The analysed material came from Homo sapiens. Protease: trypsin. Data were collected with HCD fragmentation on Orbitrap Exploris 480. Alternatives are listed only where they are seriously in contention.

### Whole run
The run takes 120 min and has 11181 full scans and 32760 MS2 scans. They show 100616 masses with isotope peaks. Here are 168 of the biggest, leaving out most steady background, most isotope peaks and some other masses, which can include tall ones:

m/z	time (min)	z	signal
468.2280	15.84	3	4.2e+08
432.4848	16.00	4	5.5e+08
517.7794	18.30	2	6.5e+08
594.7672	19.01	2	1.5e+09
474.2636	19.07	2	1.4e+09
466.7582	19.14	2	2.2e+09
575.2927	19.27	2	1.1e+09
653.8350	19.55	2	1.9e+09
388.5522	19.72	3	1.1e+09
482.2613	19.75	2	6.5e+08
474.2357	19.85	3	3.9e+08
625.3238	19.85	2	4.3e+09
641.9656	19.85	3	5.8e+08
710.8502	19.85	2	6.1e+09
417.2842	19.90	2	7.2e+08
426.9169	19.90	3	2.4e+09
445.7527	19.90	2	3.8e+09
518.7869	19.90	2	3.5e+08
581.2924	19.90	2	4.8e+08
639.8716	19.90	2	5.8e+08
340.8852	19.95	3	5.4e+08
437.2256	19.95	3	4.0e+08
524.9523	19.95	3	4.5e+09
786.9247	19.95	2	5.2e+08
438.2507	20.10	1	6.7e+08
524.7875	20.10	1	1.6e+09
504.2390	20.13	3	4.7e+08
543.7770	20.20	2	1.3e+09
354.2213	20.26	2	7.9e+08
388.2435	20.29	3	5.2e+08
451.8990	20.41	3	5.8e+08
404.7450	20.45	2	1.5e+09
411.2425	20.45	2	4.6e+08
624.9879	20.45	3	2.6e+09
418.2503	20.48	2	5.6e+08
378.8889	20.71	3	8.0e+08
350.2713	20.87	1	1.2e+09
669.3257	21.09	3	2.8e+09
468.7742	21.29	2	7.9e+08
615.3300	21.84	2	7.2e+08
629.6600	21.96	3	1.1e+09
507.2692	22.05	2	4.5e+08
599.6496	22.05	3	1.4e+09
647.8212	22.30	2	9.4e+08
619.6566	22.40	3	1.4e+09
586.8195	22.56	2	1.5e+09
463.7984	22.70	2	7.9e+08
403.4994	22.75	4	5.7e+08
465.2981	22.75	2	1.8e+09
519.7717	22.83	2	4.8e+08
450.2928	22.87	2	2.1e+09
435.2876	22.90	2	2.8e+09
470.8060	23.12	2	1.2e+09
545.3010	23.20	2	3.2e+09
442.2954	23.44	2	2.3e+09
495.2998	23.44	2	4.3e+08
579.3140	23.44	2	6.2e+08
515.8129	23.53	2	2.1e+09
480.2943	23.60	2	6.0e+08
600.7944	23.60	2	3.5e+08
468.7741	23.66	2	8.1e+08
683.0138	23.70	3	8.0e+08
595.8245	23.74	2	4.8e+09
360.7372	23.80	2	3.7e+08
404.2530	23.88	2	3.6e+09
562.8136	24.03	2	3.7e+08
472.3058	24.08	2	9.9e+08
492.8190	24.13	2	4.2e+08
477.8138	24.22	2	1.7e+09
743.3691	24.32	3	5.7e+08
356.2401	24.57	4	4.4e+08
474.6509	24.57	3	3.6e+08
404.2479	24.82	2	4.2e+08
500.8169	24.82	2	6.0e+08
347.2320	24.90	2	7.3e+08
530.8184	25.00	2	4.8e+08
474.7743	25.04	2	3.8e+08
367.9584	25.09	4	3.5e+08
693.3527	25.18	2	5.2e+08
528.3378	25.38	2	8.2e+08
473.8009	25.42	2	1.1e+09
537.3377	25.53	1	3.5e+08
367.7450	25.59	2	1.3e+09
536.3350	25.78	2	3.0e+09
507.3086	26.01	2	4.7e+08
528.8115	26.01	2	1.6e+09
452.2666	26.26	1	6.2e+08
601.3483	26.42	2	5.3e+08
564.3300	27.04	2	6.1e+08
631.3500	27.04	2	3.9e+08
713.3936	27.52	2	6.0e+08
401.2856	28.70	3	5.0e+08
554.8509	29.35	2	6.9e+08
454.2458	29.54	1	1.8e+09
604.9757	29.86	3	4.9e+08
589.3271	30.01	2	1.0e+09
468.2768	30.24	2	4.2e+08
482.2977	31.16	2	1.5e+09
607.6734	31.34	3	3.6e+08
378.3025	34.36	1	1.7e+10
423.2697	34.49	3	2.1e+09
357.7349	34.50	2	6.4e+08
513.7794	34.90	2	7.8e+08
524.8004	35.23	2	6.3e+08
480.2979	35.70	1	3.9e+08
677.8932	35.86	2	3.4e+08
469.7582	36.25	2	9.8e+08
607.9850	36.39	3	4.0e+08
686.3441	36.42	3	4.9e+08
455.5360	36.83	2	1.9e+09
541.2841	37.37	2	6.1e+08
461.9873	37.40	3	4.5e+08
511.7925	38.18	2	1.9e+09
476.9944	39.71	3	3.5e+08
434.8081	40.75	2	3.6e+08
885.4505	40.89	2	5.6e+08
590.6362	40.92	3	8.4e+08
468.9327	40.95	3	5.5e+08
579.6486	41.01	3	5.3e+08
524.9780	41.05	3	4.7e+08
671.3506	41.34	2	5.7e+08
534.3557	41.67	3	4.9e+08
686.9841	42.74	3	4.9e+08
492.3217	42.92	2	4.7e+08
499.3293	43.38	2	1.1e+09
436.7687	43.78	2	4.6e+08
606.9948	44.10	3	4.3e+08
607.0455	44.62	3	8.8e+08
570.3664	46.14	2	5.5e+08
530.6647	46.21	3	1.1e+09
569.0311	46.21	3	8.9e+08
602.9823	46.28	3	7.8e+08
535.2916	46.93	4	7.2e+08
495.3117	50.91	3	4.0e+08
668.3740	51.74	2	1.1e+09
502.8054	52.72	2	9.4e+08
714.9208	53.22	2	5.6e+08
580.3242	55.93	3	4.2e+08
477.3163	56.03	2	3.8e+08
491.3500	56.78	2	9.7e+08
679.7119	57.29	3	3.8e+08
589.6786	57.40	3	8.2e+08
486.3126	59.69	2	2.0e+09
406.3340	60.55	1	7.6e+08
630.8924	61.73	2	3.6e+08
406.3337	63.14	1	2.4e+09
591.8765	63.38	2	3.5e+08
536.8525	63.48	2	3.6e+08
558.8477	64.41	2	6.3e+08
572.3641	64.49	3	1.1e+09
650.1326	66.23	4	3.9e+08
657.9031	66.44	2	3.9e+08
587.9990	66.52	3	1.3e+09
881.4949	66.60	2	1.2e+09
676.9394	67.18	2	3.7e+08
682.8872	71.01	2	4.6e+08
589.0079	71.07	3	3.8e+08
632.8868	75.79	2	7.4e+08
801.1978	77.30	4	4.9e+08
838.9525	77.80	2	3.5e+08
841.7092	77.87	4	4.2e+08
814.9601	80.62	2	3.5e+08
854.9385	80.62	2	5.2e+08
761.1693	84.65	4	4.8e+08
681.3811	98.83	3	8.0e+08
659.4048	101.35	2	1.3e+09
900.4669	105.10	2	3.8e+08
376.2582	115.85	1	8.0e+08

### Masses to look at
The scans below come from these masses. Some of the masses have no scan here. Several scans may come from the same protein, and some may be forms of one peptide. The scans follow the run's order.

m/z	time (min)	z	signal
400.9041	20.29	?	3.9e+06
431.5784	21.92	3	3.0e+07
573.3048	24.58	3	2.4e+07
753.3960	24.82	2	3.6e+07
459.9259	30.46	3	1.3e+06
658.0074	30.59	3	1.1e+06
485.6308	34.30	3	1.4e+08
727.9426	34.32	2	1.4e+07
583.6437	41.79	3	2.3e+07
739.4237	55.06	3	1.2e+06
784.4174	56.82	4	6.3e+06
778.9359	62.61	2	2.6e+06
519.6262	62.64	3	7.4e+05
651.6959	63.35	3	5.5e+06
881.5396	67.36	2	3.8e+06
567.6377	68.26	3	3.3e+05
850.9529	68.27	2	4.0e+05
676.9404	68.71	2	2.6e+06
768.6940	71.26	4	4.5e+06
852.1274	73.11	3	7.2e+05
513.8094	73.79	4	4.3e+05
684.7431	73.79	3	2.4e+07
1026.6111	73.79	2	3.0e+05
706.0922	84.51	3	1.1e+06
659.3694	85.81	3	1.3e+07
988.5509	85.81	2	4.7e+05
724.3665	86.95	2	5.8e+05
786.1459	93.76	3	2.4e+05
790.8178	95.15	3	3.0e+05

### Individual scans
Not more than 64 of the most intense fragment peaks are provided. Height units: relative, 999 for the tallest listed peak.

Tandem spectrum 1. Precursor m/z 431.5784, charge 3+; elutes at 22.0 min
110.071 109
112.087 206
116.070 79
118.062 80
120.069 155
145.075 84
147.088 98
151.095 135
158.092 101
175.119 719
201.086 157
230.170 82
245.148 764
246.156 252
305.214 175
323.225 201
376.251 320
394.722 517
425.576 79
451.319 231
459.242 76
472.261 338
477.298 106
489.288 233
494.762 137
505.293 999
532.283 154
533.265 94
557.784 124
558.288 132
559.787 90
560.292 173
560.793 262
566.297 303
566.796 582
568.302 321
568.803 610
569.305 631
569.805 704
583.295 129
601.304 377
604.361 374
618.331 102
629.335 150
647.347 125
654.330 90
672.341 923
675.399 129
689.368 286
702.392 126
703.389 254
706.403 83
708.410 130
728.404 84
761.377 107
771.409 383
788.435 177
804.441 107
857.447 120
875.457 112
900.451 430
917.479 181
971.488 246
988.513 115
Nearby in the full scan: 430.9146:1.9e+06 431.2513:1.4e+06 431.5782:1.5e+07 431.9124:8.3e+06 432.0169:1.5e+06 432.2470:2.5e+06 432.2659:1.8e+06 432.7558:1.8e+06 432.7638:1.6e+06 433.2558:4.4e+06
Matches: {"(tmtpro)-AEVAESRAR": "very high"}
Source protein: a variant or close relative of Tropomyosin beta chain (TPM2, P07951)
Identified fragments: 175.119 (y(1)) | 246.156 (y(2)) | 489.288 (y(4)) | 245.148 (y(4)^2) | 618.331 (y(5)) | 689.368 (y(6)) | 788.435 (y(7)) | 394.722 (y(7)^2) | 917.479 (y(8)) | 459.242 (y(8)^2) | 376.251 (b(1)) | 505.293 (b(2)) | 604.361 (b(3)) | 675.399 (b(4)) | 804.441 (b(5)) | 158.092 (y(1)-17) | 472.261 (y(4)-17) | 601.304 (y(5)-17) | 672.341 (y(6)-17) | 771.409 (y(7)-17) | 900.451 (y(8)-17) | 477.298 (a(2)) | 425.576 (parent-18^3) | 201.086 (int. AE) | 112.087 (immonium R-17) | 305.214 (cleaved tag)

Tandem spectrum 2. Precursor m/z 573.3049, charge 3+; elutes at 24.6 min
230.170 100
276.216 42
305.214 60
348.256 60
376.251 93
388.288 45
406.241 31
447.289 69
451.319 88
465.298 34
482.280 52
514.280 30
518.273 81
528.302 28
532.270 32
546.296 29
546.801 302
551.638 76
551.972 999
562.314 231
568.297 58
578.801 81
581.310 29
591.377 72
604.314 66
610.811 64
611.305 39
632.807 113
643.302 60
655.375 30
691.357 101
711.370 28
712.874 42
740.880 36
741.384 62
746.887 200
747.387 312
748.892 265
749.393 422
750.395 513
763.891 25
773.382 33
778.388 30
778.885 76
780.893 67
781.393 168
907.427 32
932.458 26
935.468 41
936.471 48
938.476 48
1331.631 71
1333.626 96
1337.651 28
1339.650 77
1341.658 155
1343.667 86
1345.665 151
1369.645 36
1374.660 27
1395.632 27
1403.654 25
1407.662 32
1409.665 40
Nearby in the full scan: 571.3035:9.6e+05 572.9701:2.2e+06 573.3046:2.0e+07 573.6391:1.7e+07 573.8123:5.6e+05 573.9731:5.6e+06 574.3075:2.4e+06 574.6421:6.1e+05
Matches: {"(tmtpro)-AADESERGM(ox)K(tmtpro)": "high"}
Source protein: Tropomyosin beta chain (TPM2, P07951) (or a close relative)
Identified fragments: 451.319 (y(1)) | 655.375 (y(3)) | 406.241 (y(4)^2) | 514.280 (y(6)^2) | 578.801 (y(7)^2) | 376.251 (b(1)) | 447.289 (b(2)) | 562.314 (b(3)) | 691.357 (b(4)) | 778.388 (b(5)) | 907.427 (b(6)) | 532.270 (b(7)^2) | 591.377 (y(3)-64) | 482.280 (y(6)-64^2) | 546.801 (y(7)-64^2) | 348.256 (a(1)) | 750.395 (a(5)) | 551.972 (parent-64^3) | 305.214 (cleaved tag)

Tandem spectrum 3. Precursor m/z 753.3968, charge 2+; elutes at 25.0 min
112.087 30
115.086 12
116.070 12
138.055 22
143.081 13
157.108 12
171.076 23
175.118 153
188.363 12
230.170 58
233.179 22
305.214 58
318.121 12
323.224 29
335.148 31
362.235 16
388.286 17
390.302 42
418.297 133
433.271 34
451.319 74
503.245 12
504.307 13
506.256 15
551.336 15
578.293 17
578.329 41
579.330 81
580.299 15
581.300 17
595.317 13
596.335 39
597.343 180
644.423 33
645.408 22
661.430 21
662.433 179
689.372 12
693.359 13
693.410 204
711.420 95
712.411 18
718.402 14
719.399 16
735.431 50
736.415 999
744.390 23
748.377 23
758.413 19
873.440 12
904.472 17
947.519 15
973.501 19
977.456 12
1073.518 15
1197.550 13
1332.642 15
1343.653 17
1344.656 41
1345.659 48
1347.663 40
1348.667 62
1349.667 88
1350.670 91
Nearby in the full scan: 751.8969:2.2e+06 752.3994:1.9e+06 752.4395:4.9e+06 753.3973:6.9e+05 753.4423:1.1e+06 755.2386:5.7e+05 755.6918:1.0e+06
Matches: {"(tmtpro)-QAEDRC(triox)K(tmtpro)": "low"}
Source protein: Tropomyosin beta chain (TPM2, P07951), if the peptide is right
Identified fragments: 451.319 (y(1)) | 758.413 (y(3)) | 873.440 (y(4)) | 1073.518 (y(6)) | 433.271 (b(1)) | 504.307 (b(2)) | 748.377 (b(4)) | 904.472 (b(5)) | 744.390 (parent-18^2) | 112.087 (immonium R-17) | 305.214 (cleaved tag)

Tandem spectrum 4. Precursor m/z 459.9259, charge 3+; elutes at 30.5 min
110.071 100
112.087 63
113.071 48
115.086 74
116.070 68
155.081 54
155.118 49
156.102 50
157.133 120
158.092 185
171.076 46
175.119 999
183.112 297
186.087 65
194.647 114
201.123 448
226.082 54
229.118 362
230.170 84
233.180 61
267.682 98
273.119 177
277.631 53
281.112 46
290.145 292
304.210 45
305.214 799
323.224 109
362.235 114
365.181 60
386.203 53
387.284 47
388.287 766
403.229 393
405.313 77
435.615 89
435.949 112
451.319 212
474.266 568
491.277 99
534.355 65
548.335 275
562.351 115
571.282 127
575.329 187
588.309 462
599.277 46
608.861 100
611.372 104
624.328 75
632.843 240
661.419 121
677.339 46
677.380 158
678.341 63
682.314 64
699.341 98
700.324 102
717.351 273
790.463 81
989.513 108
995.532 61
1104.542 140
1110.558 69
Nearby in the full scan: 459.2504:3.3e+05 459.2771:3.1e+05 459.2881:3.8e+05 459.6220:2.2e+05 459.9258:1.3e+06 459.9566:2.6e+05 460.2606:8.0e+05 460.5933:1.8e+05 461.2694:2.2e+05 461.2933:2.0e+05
Matches: {"LDK(tmtpro)ENAIDR": "low", "LDK(tmtpro)ENALDR": "low"}
Source protein: Tropomyosin beta chain (TPM2, P07951) (or a close relative)
Identified fragments under the best match: 175.119 (y(1)) | 290.145 (y(2)) | 403.229 (y(3)) | 474.266 (y(4)) | 588.309 (y(5)) | 717.351 (y(6)) | 575.329 (y(7)^2) | 632.843 (y(8)^2) | 229.118 (b(2)) | 661.419 (b(3)) | 790.463 (b(4)) | 158.092 (y(1)-17) | 273.119 (y(2)-17) | 386.203 (y(3)-17) | 571.282 (y(5)-17) | 699.341 (y(6)-18) | 700.324 (y(6)-17) | 624.328 (y(8)-17^2) | 201.123 (a(2)) | 186.087 (int. NA) | 534.355 (int. K(tmtpro)E-28) | 548.335 (int. DK(tmtpro)) | 562.351 (int. K(tmtpro)E) | 677.380 (int. DK(tmtpro)E) | 112.087 (immonium R-17) | 305.214 (cleaved tag)

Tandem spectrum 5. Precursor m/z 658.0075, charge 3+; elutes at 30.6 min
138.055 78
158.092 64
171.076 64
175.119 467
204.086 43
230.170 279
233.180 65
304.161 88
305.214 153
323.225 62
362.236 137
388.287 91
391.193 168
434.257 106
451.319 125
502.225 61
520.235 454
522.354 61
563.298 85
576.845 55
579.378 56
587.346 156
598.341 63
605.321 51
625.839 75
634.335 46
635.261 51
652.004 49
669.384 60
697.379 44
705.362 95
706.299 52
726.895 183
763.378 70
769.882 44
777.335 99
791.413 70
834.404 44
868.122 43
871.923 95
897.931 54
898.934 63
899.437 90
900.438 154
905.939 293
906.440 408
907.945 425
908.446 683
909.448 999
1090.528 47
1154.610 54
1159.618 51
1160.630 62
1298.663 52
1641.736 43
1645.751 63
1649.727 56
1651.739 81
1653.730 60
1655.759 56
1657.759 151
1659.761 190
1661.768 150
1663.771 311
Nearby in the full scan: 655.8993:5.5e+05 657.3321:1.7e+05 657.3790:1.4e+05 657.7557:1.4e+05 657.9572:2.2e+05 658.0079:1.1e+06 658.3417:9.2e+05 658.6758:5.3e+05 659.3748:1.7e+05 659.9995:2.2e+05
Matches: {"(tmtpro)-EEAEK(tmtpro)AADESER": "very high"}
Source protein: Tropomyosin beta chain (TPM2, P07951) (or a close relative)
Identified fragments: 175.119 (y(1)) | 304.161 (y(2)) | 391.193 (y(3)) | 520.235 (y(4)) | 635.261 (y(5)) | 706.299 (y(6)) | 777.335 (y(7)) | 605.321 (y(8)^2) | 705.362 (y(10)^2) | 769.882 (y(11)^2) | 434.257 (b(1)) | 563.298 (b(2)) | 634.335 (b(3)) | 763.378 (b(4)) | 598.341 (b(5)^2) | 669.384 (b(7)^2) | 726.895 (b(8)^2) | 791.413 (b(9)^2) | 158.092 (y(1)-17) | 502.225 (y(4)-18) | 652.004 (parent-18^3) | 305.214 (cleaved tag)

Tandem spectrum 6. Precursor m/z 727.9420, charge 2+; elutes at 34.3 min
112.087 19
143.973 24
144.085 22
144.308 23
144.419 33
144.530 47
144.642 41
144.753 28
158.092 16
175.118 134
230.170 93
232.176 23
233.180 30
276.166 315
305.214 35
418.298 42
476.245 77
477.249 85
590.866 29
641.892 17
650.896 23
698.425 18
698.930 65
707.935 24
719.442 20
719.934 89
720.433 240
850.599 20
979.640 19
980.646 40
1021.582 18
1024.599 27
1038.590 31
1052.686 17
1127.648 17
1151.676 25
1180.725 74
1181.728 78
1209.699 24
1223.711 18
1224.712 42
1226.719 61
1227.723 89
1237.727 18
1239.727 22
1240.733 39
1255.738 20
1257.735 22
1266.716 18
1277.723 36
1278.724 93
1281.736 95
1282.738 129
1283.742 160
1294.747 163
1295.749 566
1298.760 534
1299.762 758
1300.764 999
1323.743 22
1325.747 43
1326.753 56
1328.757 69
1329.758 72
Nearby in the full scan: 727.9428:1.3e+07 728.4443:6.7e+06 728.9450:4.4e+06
Matches: {"(tmtpro)-LK(tmtpro)EAETR": "high"}
Source protein: Tropomyosin beta chain (TPM2, P07951) (or a close relative)
Identified fragments: 175.118 (y(1)) | 276.166 (y(2)) | 476.245 (y(4)) | 418.298 (b(1)) | 850.599 (b(2)) | 979.640 (b(3)) | 158.092 (y(1)-17) | 112.087 (immonium R-17) | 305.214 (cleaved tag)

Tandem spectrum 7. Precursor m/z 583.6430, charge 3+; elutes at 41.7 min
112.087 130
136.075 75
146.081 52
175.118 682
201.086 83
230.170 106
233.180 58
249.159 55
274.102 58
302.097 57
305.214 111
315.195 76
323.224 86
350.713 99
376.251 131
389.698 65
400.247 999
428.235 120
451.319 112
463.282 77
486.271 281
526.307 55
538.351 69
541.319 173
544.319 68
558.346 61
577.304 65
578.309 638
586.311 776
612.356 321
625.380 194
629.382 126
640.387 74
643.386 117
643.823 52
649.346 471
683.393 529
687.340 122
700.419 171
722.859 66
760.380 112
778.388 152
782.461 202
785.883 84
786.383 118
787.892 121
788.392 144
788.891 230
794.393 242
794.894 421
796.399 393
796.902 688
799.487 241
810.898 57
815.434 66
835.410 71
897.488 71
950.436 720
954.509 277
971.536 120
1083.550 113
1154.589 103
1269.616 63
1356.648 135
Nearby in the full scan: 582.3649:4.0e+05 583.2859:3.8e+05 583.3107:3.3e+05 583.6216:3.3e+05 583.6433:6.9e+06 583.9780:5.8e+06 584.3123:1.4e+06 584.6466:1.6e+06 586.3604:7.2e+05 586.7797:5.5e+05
Matches: {"(tmtpro)-ASDAEGDVAALNRR": "very high"}
Source protein: a variant or close relative of Tropomyosin beta chain (TPM2, P07951)
Identified fragments: 175.118 (y(1)) | 558.346 (y(4)) | 629.382 (y(5)) | 315.195 (y(5)^2) | 700.419 (y(6)) | 350.713 (y(6)^2) | 799.487 (y(7)) | 400.247 (y(7)^2) | 971.536 (y(9)) | 486.271 (y(9)^2) | 586.311 (y(11)^2) | 643.823 (y(12)^2) | 687.340 (y(13)^2) | 376.251 (b(1)) | 463.282 (b(2)) | 578.309 (b(3)) | 649.346 (b(4)) | 778.388 (b(5)) | 835.410 (b(6)) | 950.436 (b(7)) | 428.235 (y(3)-17) | 541.319 (y(4)-17) | 612.356 (y(5)-17) | 683.393 (y(6)-17) | 782.461 (y(7)-17) | 897.488 (y(8)-17) | 954.509 (y(9)-17) | 1083.550 (y(10)-17) | 1154.589 (y(11)-17) | 577.304 (y(11)-18^2) | 1269.616 (y(12)-17) | 1356.648 (y(13)-17) | 760.380 (b(5)-18) | 201.086 (int. AE) | 274.102 (int. SDA) | 302.097 (int. EGD) | 112.087 (immonium R-17) | 305.214 (cleaved tag)

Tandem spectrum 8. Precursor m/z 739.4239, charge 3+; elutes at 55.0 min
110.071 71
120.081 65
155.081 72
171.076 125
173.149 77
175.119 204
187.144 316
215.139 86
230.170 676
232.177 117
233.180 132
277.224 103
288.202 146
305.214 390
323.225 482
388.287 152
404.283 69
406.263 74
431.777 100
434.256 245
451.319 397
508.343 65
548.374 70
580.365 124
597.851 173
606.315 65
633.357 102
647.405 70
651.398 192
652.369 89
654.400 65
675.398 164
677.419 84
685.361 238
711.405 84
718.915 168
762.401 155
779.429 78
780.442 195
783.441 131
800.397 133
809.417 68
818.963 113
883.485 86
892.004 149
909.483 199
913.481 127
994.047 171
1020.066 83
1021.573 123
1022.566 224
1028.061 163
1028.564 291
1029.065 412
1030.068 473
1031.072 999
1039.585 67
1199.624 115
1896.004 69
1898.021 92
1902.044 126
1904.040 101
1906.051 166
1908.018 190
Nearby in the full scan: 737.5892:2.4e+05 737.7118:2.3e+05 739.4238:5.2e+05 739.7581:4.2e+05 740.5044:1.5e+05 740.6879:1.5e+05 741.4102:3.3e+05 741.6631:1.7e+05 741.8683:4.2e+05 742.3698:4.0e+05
Matches: {"(tmtpro)-EAQEK(tmtpro)LEQ(deam)AEK(tmtpro)": "very high"}
Source protein: Tropomyosin beta chain (TPM2, P07951)
Identified fragments: 451.319 (y(1)) | 580.365 (y(2)) | 651.398 (y(3)) | 780.442 (y(4)) | 909.483 (y(5)) | 1022.566 (y(6)) | 892.004 (y(10)^2) | 434.256 (b(1)) | 633.357 (b(3)) | 762.401 (b(4)) | 597.851 (b(5)^2) | 654.400 (b(6)^2) | 718.915 (b(7)^2) | 783.441 (b(8)^2) | 818.963 (b(9)^2) | 883.485 (b(10)^2) | 406.263 (a(1)) | 305.214 (cleaved tag)

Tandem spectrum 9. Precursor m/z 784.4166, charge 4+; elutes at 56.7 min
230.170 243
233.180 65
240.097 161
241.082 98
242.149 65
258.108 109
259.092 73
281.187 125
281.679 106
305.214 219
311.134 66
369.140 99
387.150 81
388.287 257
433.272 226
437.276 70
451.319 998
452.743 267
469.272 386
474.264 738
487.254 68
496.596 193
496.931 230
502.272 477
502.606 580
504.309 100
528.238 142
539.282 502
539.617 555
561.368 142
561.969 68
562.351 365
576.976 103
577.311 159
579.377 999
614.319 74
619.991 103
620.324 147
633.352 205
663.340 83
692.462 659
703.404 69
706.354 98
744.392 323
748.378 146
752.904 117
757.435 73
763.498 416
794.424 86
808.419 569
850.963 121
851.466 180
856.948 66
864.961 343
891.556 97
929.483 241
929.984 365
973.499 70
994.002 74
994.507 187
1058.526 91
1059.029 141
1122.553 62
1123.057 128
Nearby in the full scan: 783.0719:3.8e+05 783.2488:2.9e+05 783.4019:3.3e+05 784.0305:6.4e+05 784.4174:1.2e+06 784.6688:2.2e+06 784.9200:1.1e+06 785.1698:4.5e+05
Matches: {"(tmtpro)-QAEDRC(triox)K(tmtpro)QLEEEQQALQK(tmtpro)": "high"}
Source protein: Tropomyosin beta chain (TPM2, P07951)
Identified fragments: 451.319 (y(1)) | 579.377 (y(2)) | 692.462 (y(3)) | 763.498 (y(4)) | 891.556 (y(5)) | 433.272 (b(1)) | 504.309 (b(2)) | 633.352 (b(3)) | 748.378 (b(4)) | 452.743 (b(5)^2) | 528.238 (b(6)^2) | 744.392 (b(7)^2) | 496.596 (b(7)^3) | 808.419 (b(8)^2) | 539.282 (b(8)^3) | 864.961 (b(9)^2) | 576.976 (b(9)^3) | 929.483 (b(10)^2) | 619.991 (b(10)^3) | 994.002 (b(11)^2) | 1058.526 (b(12)^2) | 1122.553 (b(13)^2) | 561.368 (y(2)-18) | 562.351 (y(2)-17) | 281.679 (y(2)-17^2) | 240.097 (int. EQ-18) | 241.082 (int. EE-18) | 242.149 (int. QL) | 258.108 (int. EQ) | 259.092 (int. EE) | 369.140 (int. EEQ-18) | 387.150 (int. EEQ) | 305.214 (cleaved tag) | 496.931 (b(7)^3 iso1) | 539.617 (b(8)^3 iso1) | 577.311 (b(9)^3 iso1) | 620.324 (b(10)^3 iso1) | 929.984 (b(10)^2 iso1) | 1059.029 (b(12)^2 iso1) | 1123.057 (b(13)^2 iso1)

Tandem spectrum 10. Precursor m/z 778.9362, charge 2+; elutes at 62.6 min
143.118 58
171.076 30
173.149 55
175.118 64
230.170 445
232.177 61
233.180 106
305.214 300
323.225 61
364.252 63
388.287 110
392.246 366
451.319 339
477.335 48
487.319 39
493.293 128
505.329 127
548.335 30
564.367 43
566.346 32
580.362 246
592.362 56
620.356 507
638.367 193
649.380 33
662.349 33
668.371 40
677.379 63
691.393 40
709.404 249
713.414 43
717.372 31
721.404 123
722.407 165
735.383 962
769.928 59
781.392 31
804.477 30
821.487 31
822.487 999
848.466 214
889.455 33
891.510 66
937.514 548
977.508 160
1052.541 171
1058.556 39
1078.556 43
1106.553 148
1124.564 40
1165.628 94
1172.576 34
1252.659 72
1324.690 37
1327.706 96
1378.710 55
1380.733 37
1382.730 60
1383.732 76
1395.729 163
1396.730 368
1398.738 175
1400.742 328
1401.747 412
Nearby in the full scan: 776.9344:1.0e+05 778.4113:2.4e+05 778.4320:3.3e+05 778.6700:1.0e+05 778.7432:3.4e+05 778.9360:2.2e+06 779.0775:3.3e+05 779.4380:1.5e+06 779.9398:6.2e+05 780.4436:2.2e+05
Matches: {"(tmtpro)-SIDDLEEK(tmtpro)": "very high"}
Source protein: a variant or close relative of Tropomyosin beta chain (TPM2, P07951)
Identified fragments: 451.319 (y(1)) | 580.362 (y(2)) | 709.404 (y(3)) | 822.487 (y(4)) | 937.514 (y(5)) | 1052.541 (y(6)) | 1165.628 (y(7)) | 392.246 (b(1)) | 505.329 (b(2)) | 620.356 (b(3)) | 735.383 (b(4)) | 848.466 (b(5)) | 977.508 (b(6)) | 1106.553 (b(7)) | 691.393 (y(3)-18) | 804.477 (y(4)-18) | 487.319 (b(2)-18) | 717.372 (b(4)-18) | 364.252 (a(1)) | 477.335 (a(2)) | 592.362 (a(3)) | 1078.556 (a(7)) | 769.928 (parent-18^2) | 305.214 (cleaved tag)

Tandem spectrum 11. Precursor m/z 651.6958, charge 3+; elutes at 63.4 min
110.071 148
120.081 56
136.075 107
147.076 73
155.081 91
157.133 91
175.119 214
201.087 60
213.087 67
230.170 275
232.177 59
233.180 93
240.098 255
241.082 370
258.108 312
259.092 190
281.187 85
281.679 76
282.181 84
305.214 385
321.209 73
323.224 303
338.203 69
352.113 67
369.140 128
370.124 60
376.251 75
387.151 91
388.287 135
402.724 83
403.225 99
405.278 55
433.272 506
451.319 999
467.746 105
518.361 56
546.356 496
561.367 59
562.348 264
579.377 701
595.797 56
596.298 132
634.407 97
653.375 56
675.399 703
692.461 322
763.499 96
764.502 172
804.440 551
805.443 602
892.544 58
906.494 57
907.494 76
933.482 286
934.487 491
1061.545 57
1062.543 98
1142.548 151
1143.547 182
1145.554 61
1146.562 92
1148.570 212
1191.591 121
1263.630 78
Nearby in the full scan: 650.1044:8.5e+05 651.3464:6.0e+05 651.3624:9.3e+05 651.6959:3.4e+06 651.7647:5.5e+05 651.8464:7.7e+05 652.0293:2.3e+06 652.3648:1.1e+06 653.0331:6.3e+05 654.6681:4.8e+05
Relative to scan 9, the neutral mass is about 1181.57 Da lighter. Shared peaks include that scan's b(1), y(1), y(2), y(3) and y(4).
Matches: {"(tmtpro)-QLEEEQQ(deam)ALQK(tmtpro)": "high"}
Source protein: Tropomyosin beta chain (TPM2, P07951)
Identified fragments: 451.319 (y(1)) | 579.377 (y(2)) | 692.461 (y(3)) | 763.499 (y(4)) | 892.544 (y(5)) | 433.272 (b(1)) | 546.356 (b(2)) | 675.399 (b(3)) | 804.440 (b(4)) | 933.482 (b(5)) | 1061.545 (b(6)) | 561.367 (y(2)-18) | 562.348 (y(2)-17) | 281.679 (y(2)-17^2) | 405.278 (a(1)) | 518.361 (a(2)) | 201.087 (int. Q(deam)A) | 240.098 (int. EQ-18) | 241.082 (int. EE-18) | 258.108 (int. EQ) | 259.092 (int. EE) | 369.140 (int. EEQ-18) | 387.151 (int. EEQ) | 305.214 (cleaved tag)

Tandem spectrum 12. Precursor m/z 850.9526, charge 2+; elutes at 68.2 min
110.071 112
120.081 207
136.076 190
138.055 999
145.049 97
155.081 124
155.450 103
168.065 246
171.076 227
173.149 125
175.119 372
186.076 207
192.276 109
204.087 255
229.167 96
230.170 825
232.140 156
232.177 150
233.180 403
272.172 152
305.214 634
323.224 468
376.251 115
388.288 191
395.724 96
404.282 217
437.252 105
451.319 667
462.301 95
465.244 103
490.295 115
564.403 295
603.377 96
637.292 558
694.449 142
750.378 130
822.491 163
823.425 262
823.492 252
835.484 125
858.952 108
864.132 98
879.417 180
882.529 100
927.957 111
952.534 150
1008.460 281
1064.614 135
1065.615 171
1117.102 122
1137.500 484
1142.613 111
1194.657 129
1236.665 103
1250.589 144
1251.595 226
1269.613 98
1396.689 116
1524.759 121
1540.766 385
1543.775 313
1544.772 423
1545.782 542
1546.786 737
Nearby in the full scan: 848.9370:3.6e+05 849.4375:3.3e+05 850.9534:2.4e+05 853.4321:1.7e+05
Matches: {"(tmtpro)-C(cam)GDLEEELK(tmtpro)": "very high"}
Source protein: Tropomyosin beta chain (TPM2, P07951) (or a close relative)
Identified fragments: 451.319 (y(1)) | 564.403 (y(2)) | 822.491 (y(4)) | 1064.614 (y(6)) | 1236.665 (y(8)) | 465.244 (b(1)) | 637.292 (b(3)) | 750.378 (b(4)) | 879.417 (b(5)) | 1008.460 (b(6)) | 1137.500 (b(7)) | 1250.589 (b(8)) | 437.252 (a(1)) | 305.214 (cleaved tag) | 1065.615 (y(6) iso1)

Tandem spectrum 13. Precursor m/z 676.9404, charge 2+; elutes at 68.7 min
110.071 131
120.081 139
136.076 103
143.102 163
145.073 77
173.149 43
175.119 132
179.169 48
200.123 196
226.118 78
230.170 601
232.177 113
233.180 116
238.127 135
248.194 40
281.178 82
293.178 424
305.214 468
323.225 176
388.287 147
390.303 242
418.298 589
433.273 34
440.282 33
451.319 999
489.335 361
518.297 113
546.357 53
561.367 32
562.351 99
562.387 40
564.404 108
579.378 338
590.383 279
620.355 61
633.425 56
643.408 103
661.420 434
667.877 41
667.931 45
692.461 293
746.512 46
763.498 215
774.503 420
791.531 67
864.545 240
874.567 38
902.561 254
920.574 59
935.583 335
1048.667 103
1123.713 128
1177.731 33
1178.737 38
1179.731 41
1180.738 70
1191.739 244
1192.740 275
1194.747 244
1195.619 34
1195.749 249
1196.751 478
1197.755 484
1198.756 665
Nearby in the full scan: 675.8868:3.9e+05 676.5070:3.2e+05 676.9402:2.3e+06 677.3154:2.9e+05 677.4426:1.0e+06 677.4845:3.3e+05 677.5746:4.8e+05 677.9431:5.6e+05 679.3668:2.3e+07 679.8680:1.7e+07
Matches: {"(tmtpro)-LATALQK(tmtpro)": "very high"}
Source protein: Tropomyosin beta chain (TPM2, P07951) (or a close relative)
Identified fragments: 451.319 (y(1)) | 579.378 (y(2)) | 692.461 (y(3)) | 763.498 (y(4)) | 864.545 (y(5)) | 935.583 (y(6)) | 418.298 (b(1)) | 489.335 (b(2)) | 590.383 (b(3)) | 661.420 (b(4)) | 774.503 (b(5)) | 902.561 (b(6)) | 561.367 (y(2)-18) | 562.351 (y(2)-17) | 643.408 (b(4)-18) | 390.303 (a(1)) | 562.387 (a(3)) | 633.425 (a(4)) | 746.512 (a(5)) | 874.567 (a(6)) | 667.931 (parent-18^2) | 305.214 (cleaved tag)

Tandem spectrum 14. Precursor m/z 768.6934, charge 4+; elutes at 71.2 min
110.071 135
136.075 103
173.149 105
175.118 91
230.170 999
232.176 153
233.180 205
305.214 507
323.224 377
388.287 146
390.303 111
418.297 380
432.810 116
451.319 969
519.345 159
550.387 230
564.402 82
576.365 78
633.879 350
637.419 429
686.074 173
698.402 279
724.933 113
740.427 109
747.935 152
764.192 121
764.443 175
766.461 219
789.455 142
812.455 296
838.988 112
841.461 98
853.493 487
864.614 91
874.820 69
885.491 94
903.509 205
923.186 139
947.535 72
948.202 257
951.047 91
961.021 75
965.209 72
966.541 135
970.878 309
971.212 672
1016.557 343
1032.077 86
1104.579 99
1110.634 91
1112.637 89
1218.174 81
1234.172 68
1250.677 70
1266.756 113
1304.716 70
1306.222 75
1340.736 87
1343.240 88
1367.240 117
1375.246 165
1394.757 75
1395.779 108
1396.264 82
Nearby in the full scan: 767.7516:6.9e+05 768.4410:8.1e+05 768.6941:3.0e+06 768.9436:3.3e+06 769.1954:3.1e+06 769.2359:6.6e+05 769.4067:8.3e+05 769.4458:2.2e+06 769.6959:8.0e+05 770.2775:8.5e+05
Matches: {"(tmtpro)-LK(tmtpro)GTE(me)DEVEK(tmtpro)YSESVK(tmtpro)": "moderate"}
Source protein: Tropomyosin beta chain (TPM2, P07951), if the peptide is right
Identified fragments: 451.319 (y(1)) | 550.387 (y(2)) | 637.419 (y(3)) | 766.461 (y(4)) | 853.493 (y(5)) | 1016.557 (y(6)) | 724.933 (y(7)^2) | 789.455 (y(8)^2) | 838.988 (y(9)^2) | 903.509 (y(10)^2) | 961.021 (y(11)^2) | 885.491 (y(15)^3) | 418.297 (b(1)) | 576.365 (b(5)^2) | 1266.756 (b(6)) | 633.879 (b(6)^2) | 698.402 (b(7)^2) | 747.935 (b(8)^2) | 812.455 (b(9)^2) | 686.074 (b(10)^3) | 740.427 (b(11)^3) | 1218.174 (b(13)^2) | 841.461 (b(14)^3) | 390.303 (a(1)) | 764.192 (parent-18^4) | 764.443 (parent-17^4) | 136.075 (immonium Y) | 305.214 (cleaved tag)

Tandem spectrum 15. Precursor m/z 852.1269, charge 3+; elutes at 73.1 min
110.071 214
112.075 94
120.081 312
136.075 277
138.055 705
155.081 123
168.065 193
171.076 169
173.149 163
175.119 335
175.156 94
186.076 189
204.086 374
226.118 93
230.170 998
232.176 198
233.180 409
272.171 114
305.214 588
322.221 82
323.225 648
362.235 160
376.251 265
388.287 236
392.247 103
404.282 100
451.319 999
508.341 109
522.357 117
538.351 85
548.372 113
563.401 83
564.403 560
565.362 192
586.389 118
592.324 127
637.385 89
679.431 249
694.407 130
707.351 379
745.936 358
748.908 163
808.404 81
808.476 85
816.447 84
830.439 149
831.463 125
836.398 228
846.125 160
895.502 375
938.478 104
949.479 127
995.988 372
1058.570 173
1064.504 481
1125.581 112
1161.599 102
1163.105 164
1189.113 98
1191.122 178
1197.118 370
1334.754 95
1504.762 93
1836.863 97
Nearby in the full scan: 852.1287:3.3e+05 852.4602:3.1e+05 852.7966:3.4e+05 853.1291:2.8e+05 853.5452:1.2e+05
Matches: {"(tmtpro)-GTEDELDK(tmtpro)YSEDLK(tmtpro)": "very high"}
Source protein: a variant or close relative of Tropomyosin beta chain (TPM2, P07951)
Identified fragments: 451.319 (y(1)) | 564.403 (y(2)) | 679.431 (y(3)) | 808.476 (y(4)) | 895.502 (y(5)) | 1058.570 (y(6)) | 745.936 (y(7)^2) | 362.235 (b(1)) | 592.324 (b(3)) | 707.351 (b(4)) | 836.398 (b(5)) | 949.479 (b(6)) | 1064.504 (b(7)) | 748.908 (b(8)^2) | 830.439 (b(9)^2) | 938.478 (b(11)^2) | 995.988 (b(12)^2) | 808.404 (a(5)) | 846.125 (parent-18^3) | 136.075 (immonium Y) | 305.214 (cleaved tag)

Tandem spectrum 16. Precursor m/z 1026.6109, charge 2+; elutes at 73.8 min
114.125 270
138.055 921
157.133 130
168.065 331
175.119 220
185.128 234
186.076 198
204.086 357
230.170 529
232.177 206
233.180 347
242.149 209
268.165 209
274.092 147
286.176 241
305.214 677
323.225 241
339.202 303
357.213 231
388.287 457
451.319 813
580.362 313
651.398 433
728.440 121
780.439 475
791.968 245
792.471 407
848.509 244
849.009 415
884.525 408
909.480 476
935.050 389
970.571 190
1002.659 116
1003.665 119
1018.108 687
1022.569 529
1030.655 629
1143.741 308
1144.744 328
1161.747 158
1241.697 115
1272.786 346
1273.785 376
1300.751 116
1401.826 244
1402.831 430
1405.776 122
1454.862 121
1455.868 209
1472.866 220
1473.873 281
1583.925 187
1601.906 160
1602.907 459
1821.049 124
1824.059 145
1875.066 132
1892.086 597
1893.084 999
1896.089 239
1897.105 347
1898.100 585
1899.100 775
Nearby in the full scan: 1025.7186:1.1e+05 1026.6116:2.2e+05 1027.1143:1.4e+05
Matches: {"LATALQK(tmtpro)LEEAEK(tmtpro)": "very high"}
Source protein: Tropomyosin beta chain (TPM2, P07951) (or a close relative)
Identified fragments: 451.319 (y(1)) | 580.362 (y(2)) | 651.398 (y(3)) | 780.439 (y(4)) | 909.480 (y(5)) | 1022.569 (y(6)) | 1454.862 (y(7)) | 791.968 (y(8)^2) | 848.509 (y(9)^2) | 185.128 (b(2)) | 286.176 (b(3)) | 357.213 (b(4)) | 1030.655 (b(7)) | 1143.741 (b(8)) | 1272.786 (b(9)) | 1401.826 (b(10)) | 1472.866 (b(11)) | 1601.906 (b(12)) | 268.165 (b(3)-18) | 339.202 (b(4)-18) | 157.133 (a(2)) | 1002.659 (a(7)) | 1018.108 (parent-17^2) | 305.214 (cleaved tag) | 792.471 (y(8)^2 iso1) | 849.009 (y(9)^2 iso1) | 1003.665 (a(7) iso1) | 1144.744 (b(8) iso1) | 1273.785 (b(9) iso1) | 1455.868 (y(7) iso1) | 1473.873 (b(11) iso1)

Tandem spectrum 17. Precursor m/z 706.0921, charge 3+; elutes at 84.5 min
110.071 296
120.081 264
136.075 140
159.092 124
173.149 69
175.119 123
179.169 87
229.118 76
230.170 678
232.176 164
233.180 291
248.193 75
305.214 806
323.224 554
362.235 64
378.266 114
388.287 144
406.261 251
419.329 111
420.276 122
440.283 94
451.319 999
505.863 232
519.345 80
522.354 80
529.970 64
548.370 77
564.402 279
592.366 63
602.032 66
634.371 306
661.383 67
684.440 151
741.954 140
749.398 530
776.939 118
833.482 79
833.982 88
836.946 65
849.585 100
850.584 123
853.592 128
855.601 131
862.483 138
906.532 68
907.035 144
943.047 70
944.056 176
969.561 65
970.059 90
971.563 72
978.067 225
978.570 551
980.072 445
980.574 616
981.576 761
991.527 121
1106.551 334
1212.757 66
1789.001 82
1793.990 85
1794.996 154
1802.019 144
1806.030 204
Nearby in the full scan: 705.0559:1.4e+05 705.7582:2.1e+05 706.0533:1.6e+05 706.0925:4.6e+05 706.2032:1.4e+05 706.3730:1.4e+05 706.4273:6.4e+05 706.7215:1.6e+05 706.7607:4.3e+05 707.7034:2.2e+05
Matches: not identified

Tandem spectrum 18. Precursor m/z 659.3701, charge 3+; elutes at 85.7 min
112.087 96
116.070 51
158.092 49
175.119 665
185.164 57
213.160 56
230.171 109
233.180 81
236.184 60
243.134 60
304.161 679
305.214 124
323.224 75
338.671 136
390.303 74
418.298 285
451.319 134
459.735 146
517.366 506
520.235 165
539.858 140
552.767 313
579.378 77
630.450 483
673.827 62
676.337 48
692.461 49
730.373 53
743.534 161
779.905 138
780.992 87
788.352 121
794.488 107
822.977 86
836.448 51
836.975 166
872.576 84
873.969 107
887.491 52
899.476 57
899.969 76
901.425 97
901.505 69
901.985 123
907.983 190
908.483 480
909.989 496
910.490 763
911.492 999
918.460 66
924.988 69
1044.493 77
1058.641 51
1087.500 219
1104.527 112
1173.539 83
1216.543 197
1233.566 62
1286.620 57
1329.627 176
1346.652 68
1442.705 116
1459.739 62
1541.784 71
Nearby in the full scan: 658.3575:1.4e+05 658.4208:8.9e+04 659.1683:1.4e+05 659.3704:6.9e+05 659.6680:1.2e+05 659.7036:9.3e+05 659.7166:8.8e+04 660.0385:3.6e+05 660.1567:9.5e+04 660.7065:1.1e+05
Matches: {"(tmtpro)-LVILEGELERSEER": "very high"}
Source protein: Tropomyosin beta chain (TPM2, P07951)
Identified fragments: 175.119 (y(1)) | 304.161 (y(2)) | 520.235 (y(4)) | 676.337 (y(5)) | 338.671 (y(5)^2) | 918.460 (y(7)) | 459.735 (y(7)^2) | 1104.527 (y(9)) | 552.767 (y(9)^2) | 1233.566 (y(10)) | 1346.652 (y(11)) | 673.827 (y(11)^2) | 1459.739 (y(12)) | 730.373 (y(12)^2) | 779.905 (y(13)^2) | 418.298 (b(1)) | 517.366 (b(2)) | 630.450 (b(3)) | 743.534 (b(4)) | 872.576 (b(5)) | 1058.641 (b(7)) | 836.975 (b(12)^2) | 158.092 (y(1)-17) | 788.352 (y(6)-17) | 1087.500 (y(9)-17) | 1216.543 (y(10)-17) | 1329.627 (y(11)-17) | 1442.705 (y(12)-17) | 1541.784 (y(13)-17) | 390.303 (a(1)) | 185.164 (int. VI-28) | 213.160 (int. VI) | 243.134 (int. LE) | 112.087 (immonium R-17) | 305.214 (cleaved tag)

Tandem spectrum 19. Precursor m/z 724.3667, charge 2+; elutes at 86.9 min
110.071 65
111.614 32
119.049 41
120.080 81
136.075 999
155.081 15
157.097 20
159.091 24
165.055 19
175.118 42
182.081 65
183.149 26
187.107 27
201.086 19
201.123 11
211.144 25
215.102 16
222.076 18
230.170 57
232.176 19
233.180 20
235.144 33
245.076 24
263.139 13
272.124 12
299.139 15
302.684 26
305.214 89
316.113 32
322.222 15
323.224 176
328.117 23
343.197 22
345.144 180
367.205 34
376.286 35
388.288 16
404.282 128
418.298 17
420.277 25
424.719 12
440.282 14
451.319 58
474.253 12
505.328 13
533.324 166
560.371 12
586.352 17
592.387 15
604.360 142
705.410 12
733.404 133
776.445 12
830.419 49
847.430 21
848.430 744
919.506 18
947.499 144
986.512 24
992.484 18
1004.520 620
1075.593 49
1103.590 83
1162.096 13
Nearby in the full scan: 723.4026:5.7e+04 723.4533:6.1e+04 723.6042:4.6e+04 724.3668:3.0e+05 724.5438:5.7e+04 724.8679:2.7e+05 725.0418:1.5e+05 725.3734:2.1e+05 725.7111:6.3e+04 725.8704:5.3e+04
Matches: {"(tmtpro)-VEAEDVGVYY": "very high"}
Source protein: Immunoglobulin kappa variable 2D-28 (IGKV2D-28, P01615) (or a close relative)
Identified fragments: 182.081 (y(1)) | 345.144 (y(2)) | 404.282 (b(1)) | 533.324 (b(2)) | 604.360 (b(3)) | 733.404 (b(4)) | 848.430 (b(5)) | 947.499 (b(6)) | 1004.520 (b(7)) | 1103.590 (b(8)) | 586.352 (b(3)-18) | 830.419 (b(5)-18) | 986.512 (b(7)-18) | 376.286 (a(1)) | 505.328 (a(2)) | 705.410 (a(4)) | 919.506 (a(6)) | 1075.593 (a(8)) | 157.097 (int. VG) | 187.107 (int. DV-28) | 201.086 (int. EA) | 215.102 (int. DV) | 235.144 (int. VY-28) | 245.076 (int. ED) | 263.139 (int. VY) | 272.124 (int. DVG) | 316.113 (int. AED) | 136.075 (immonium Y) | 305.214 (cleaved tag)

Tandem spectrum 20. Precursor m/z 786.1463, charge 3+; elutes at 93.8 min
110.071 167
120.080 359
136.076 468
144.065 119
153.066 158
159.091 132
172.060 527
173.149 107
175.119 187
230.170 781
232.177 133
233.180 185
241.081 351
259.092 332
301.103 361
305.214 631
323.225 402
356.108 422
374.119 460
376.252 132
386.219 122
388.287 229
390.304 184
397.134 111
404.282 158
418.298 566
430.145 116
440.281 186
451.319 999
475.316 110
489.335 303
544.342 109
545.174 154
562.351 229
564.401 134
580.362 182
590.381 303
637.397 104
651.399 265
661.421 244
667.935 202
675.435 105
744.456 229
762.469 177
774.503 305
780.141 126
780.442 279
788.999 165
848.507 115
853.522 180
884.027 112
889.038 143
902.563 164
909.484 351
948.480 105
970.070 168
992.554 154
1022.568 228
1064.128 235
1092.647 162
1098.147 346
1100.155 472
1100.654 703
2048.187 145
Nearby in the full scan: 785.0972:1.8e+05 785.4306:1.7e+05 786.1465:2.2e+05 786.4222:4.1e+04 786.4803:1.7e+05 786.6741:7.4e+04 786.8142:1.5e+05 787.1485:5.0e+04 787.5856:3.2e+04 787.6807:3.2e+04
Against scan 16, this peptide measures about 304.21 Da heavier. The peaks in common include that scan's y(1), y(2), y(3), y(4), y(5), y(6) and y(9)^2. Moved by the same mass: scan 16's b(2) to 489.335, b(3) to 590.381, b(4) to 661.421.
Matches: {"(tmtpro)-LATALQK(tmtpro)LEEAEK(tmtpro)": "very high"}
Source protein: Tropomyosin beta chain (TPM2, P07951) (or a close relative)
Identified fragments: 451.319 (y(1)) | 580.362 (y(2)) | 651.399 (y(3)) | 780.442 (y(4)) | 909.484 (y(5)) | 1022.568 (y(6)) | 848.507 (y(9)^2) | 884.027 (y(10)^2) | 970.070 (y(12)^2) | 418.298 (b(1)) | 489.335 (b(2)) | 590.381 (b(3)) | 661.421 (b(4)) | 774.503 (b(5)) | 902.563 (b(6)) | 667.935 (b(7)^2) | 788.999 (b(9)^2) | 853.522 (b(10)^2) | 889.038 (b(11)^2) | 562.351 (y(2)-18) | 390.304 (a(1)) | 780.141 (parent-18^3) | 675.435 (int. K(tmtpro)LE) | 305.214 (cleaved tag)

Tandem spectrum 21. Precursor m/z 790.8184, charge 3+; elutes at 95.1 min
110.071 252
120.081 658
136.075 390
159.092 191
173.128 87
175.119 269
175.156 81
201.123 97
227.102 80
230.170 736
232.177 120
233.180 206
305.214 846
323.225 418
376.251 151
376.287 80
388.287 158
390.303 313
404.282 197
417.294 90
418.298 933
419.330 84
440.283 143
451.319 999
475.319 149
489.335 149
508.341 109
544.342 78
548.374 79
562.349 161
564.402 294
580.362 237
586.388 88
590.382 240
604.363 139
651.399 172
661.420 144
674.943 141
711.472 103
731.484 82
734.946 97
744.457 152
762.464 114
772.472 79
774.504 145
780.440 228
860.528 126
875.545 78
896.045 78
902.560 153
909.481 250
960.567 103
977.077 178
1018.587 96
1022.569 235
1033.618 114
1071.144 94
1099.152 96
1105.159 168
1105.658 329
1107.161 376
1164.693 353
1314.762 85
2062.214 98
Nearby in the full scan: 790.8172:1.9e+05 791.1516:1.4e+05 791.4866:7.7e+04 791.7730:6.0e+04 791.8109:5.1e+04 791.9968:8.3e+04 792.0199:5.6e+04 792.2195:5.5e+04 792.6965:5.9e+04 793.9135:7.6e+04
Matches: no confident match

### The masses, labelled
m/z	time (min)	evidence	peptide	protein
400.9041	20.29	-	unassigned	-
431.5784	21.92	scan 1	(tmtpro)-AEVAESRAR	a variant or close relative of TPM2
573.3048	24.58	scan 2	(tmtpro)-AADESERGM(ox)K(tmtpro)	TPM2 (or a close relative)
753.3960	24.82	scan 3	(tmtpro)-QAEDRC(triox)K(tmtpro) (only a guess)	TPM2, if the peptide is right
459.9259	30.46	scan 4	LDK(tmtpro)ENAIDR (I or L uncertain)	TPM2 (or a close relative)
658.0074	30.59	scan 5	(tmtpro)-EEAEK(tmtpro)AADESER	TPM2 (or a close relative)
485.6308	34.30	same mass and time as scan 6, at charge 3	(tmtpro)-LK(tmtpro)EAETR	TPM2 (or a close relative)
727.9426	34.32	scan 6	(tmtpro)-LK(tmtpro)EAETR	TPM2 (or a close relative)
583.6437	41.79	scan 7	(tmtpro)-ASDAEGDVAALNRR	a variant or close relative of TPM2
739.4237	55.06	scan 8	(tmtpro)-EAQEK(tmtpro)LEQ(deam)AEK(tmtpro)	TPM2
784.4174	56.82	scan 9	(tmtpro)-QAEDRC(triox)K(tmtpro)QLEEEQQALQK(tmtpro)	TPM2
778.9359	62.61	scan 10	(tmtpro)-SIDDLEEK(tmtpro)	a variant or close relative of TPM2
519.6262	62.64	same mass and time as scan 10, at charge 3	(tmtpro)-SIDDLEEK(tmtpro)	a variant or close relative of TPM2
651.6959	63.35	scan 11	(tmtpro)-QLEEEQQ(deam)ALQK(tmtpro)	TPM2
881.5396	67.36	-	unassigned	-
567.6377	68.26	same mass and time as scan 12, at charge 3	(tmtpro)-C(cam)GDLEEELK(tmtpro)	TPM2 (or a close relative)
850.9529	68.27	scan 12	(tmtpro)-C(cam)GDLEEELK(tmtpro)	TPM2 (or a close relative)
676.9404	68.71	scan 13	(tmtpro)-LATALQK(tmtpro)	TPM2 (or a close relative)
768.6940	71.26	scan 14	(tmtpro)-LK(tmtpro)GTE(me)DEVEK(tmtpro)YSESVK(tmtpro) (uncertain)	TPM2, if the peptide is right
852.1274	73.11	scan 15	(tmtpro)-GTEDELDK(tmtpro)YSEDLK(tmtpro)	a variant or close relative of TPM2
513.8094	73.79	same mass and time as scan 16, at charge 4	LATALQK(tmtpro)LEEAEK(tmtpro)	TPM2 (or a close relative)
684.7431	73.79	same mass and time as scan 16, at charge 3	LATALQK(tmtpro)LEEAEK(tmtpro)	TPM2 (or a close relative)
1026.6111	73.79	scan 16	LATALQK(tmtpro)LEEAEK(tmtpro)	TPM2 (or a close relative)
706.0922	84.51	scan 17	unassigned	-
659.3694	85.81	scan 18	(tmtpro)-LVILEGELERSEER	TPM2
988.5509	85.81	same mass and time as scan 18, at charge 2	(tmtpro)-LVILEGELERSEER	TPM2
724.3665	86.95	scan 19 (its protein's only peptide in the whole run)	(tmtpro)-VEAEDVGVYY	IGKV2D-28 (or a close relative) (rests on one peptide)
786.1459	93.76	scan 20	(tmtpro)-LATALQK(tmtpro)LEEAEK(tmtpro)	TPM2 (or a close relative)
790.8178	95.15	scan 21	unassigned	-

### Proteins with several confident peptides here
- Scans 1, 2, 4, 5, 6, 7, 8, 9, 10, 11, 12, 13, 15, 16, 18 and 20: 15 peptides of Tropomyosin beta chain (TPM2, P07951) or of its close relatives. Scans 3 and 14 may belong here too.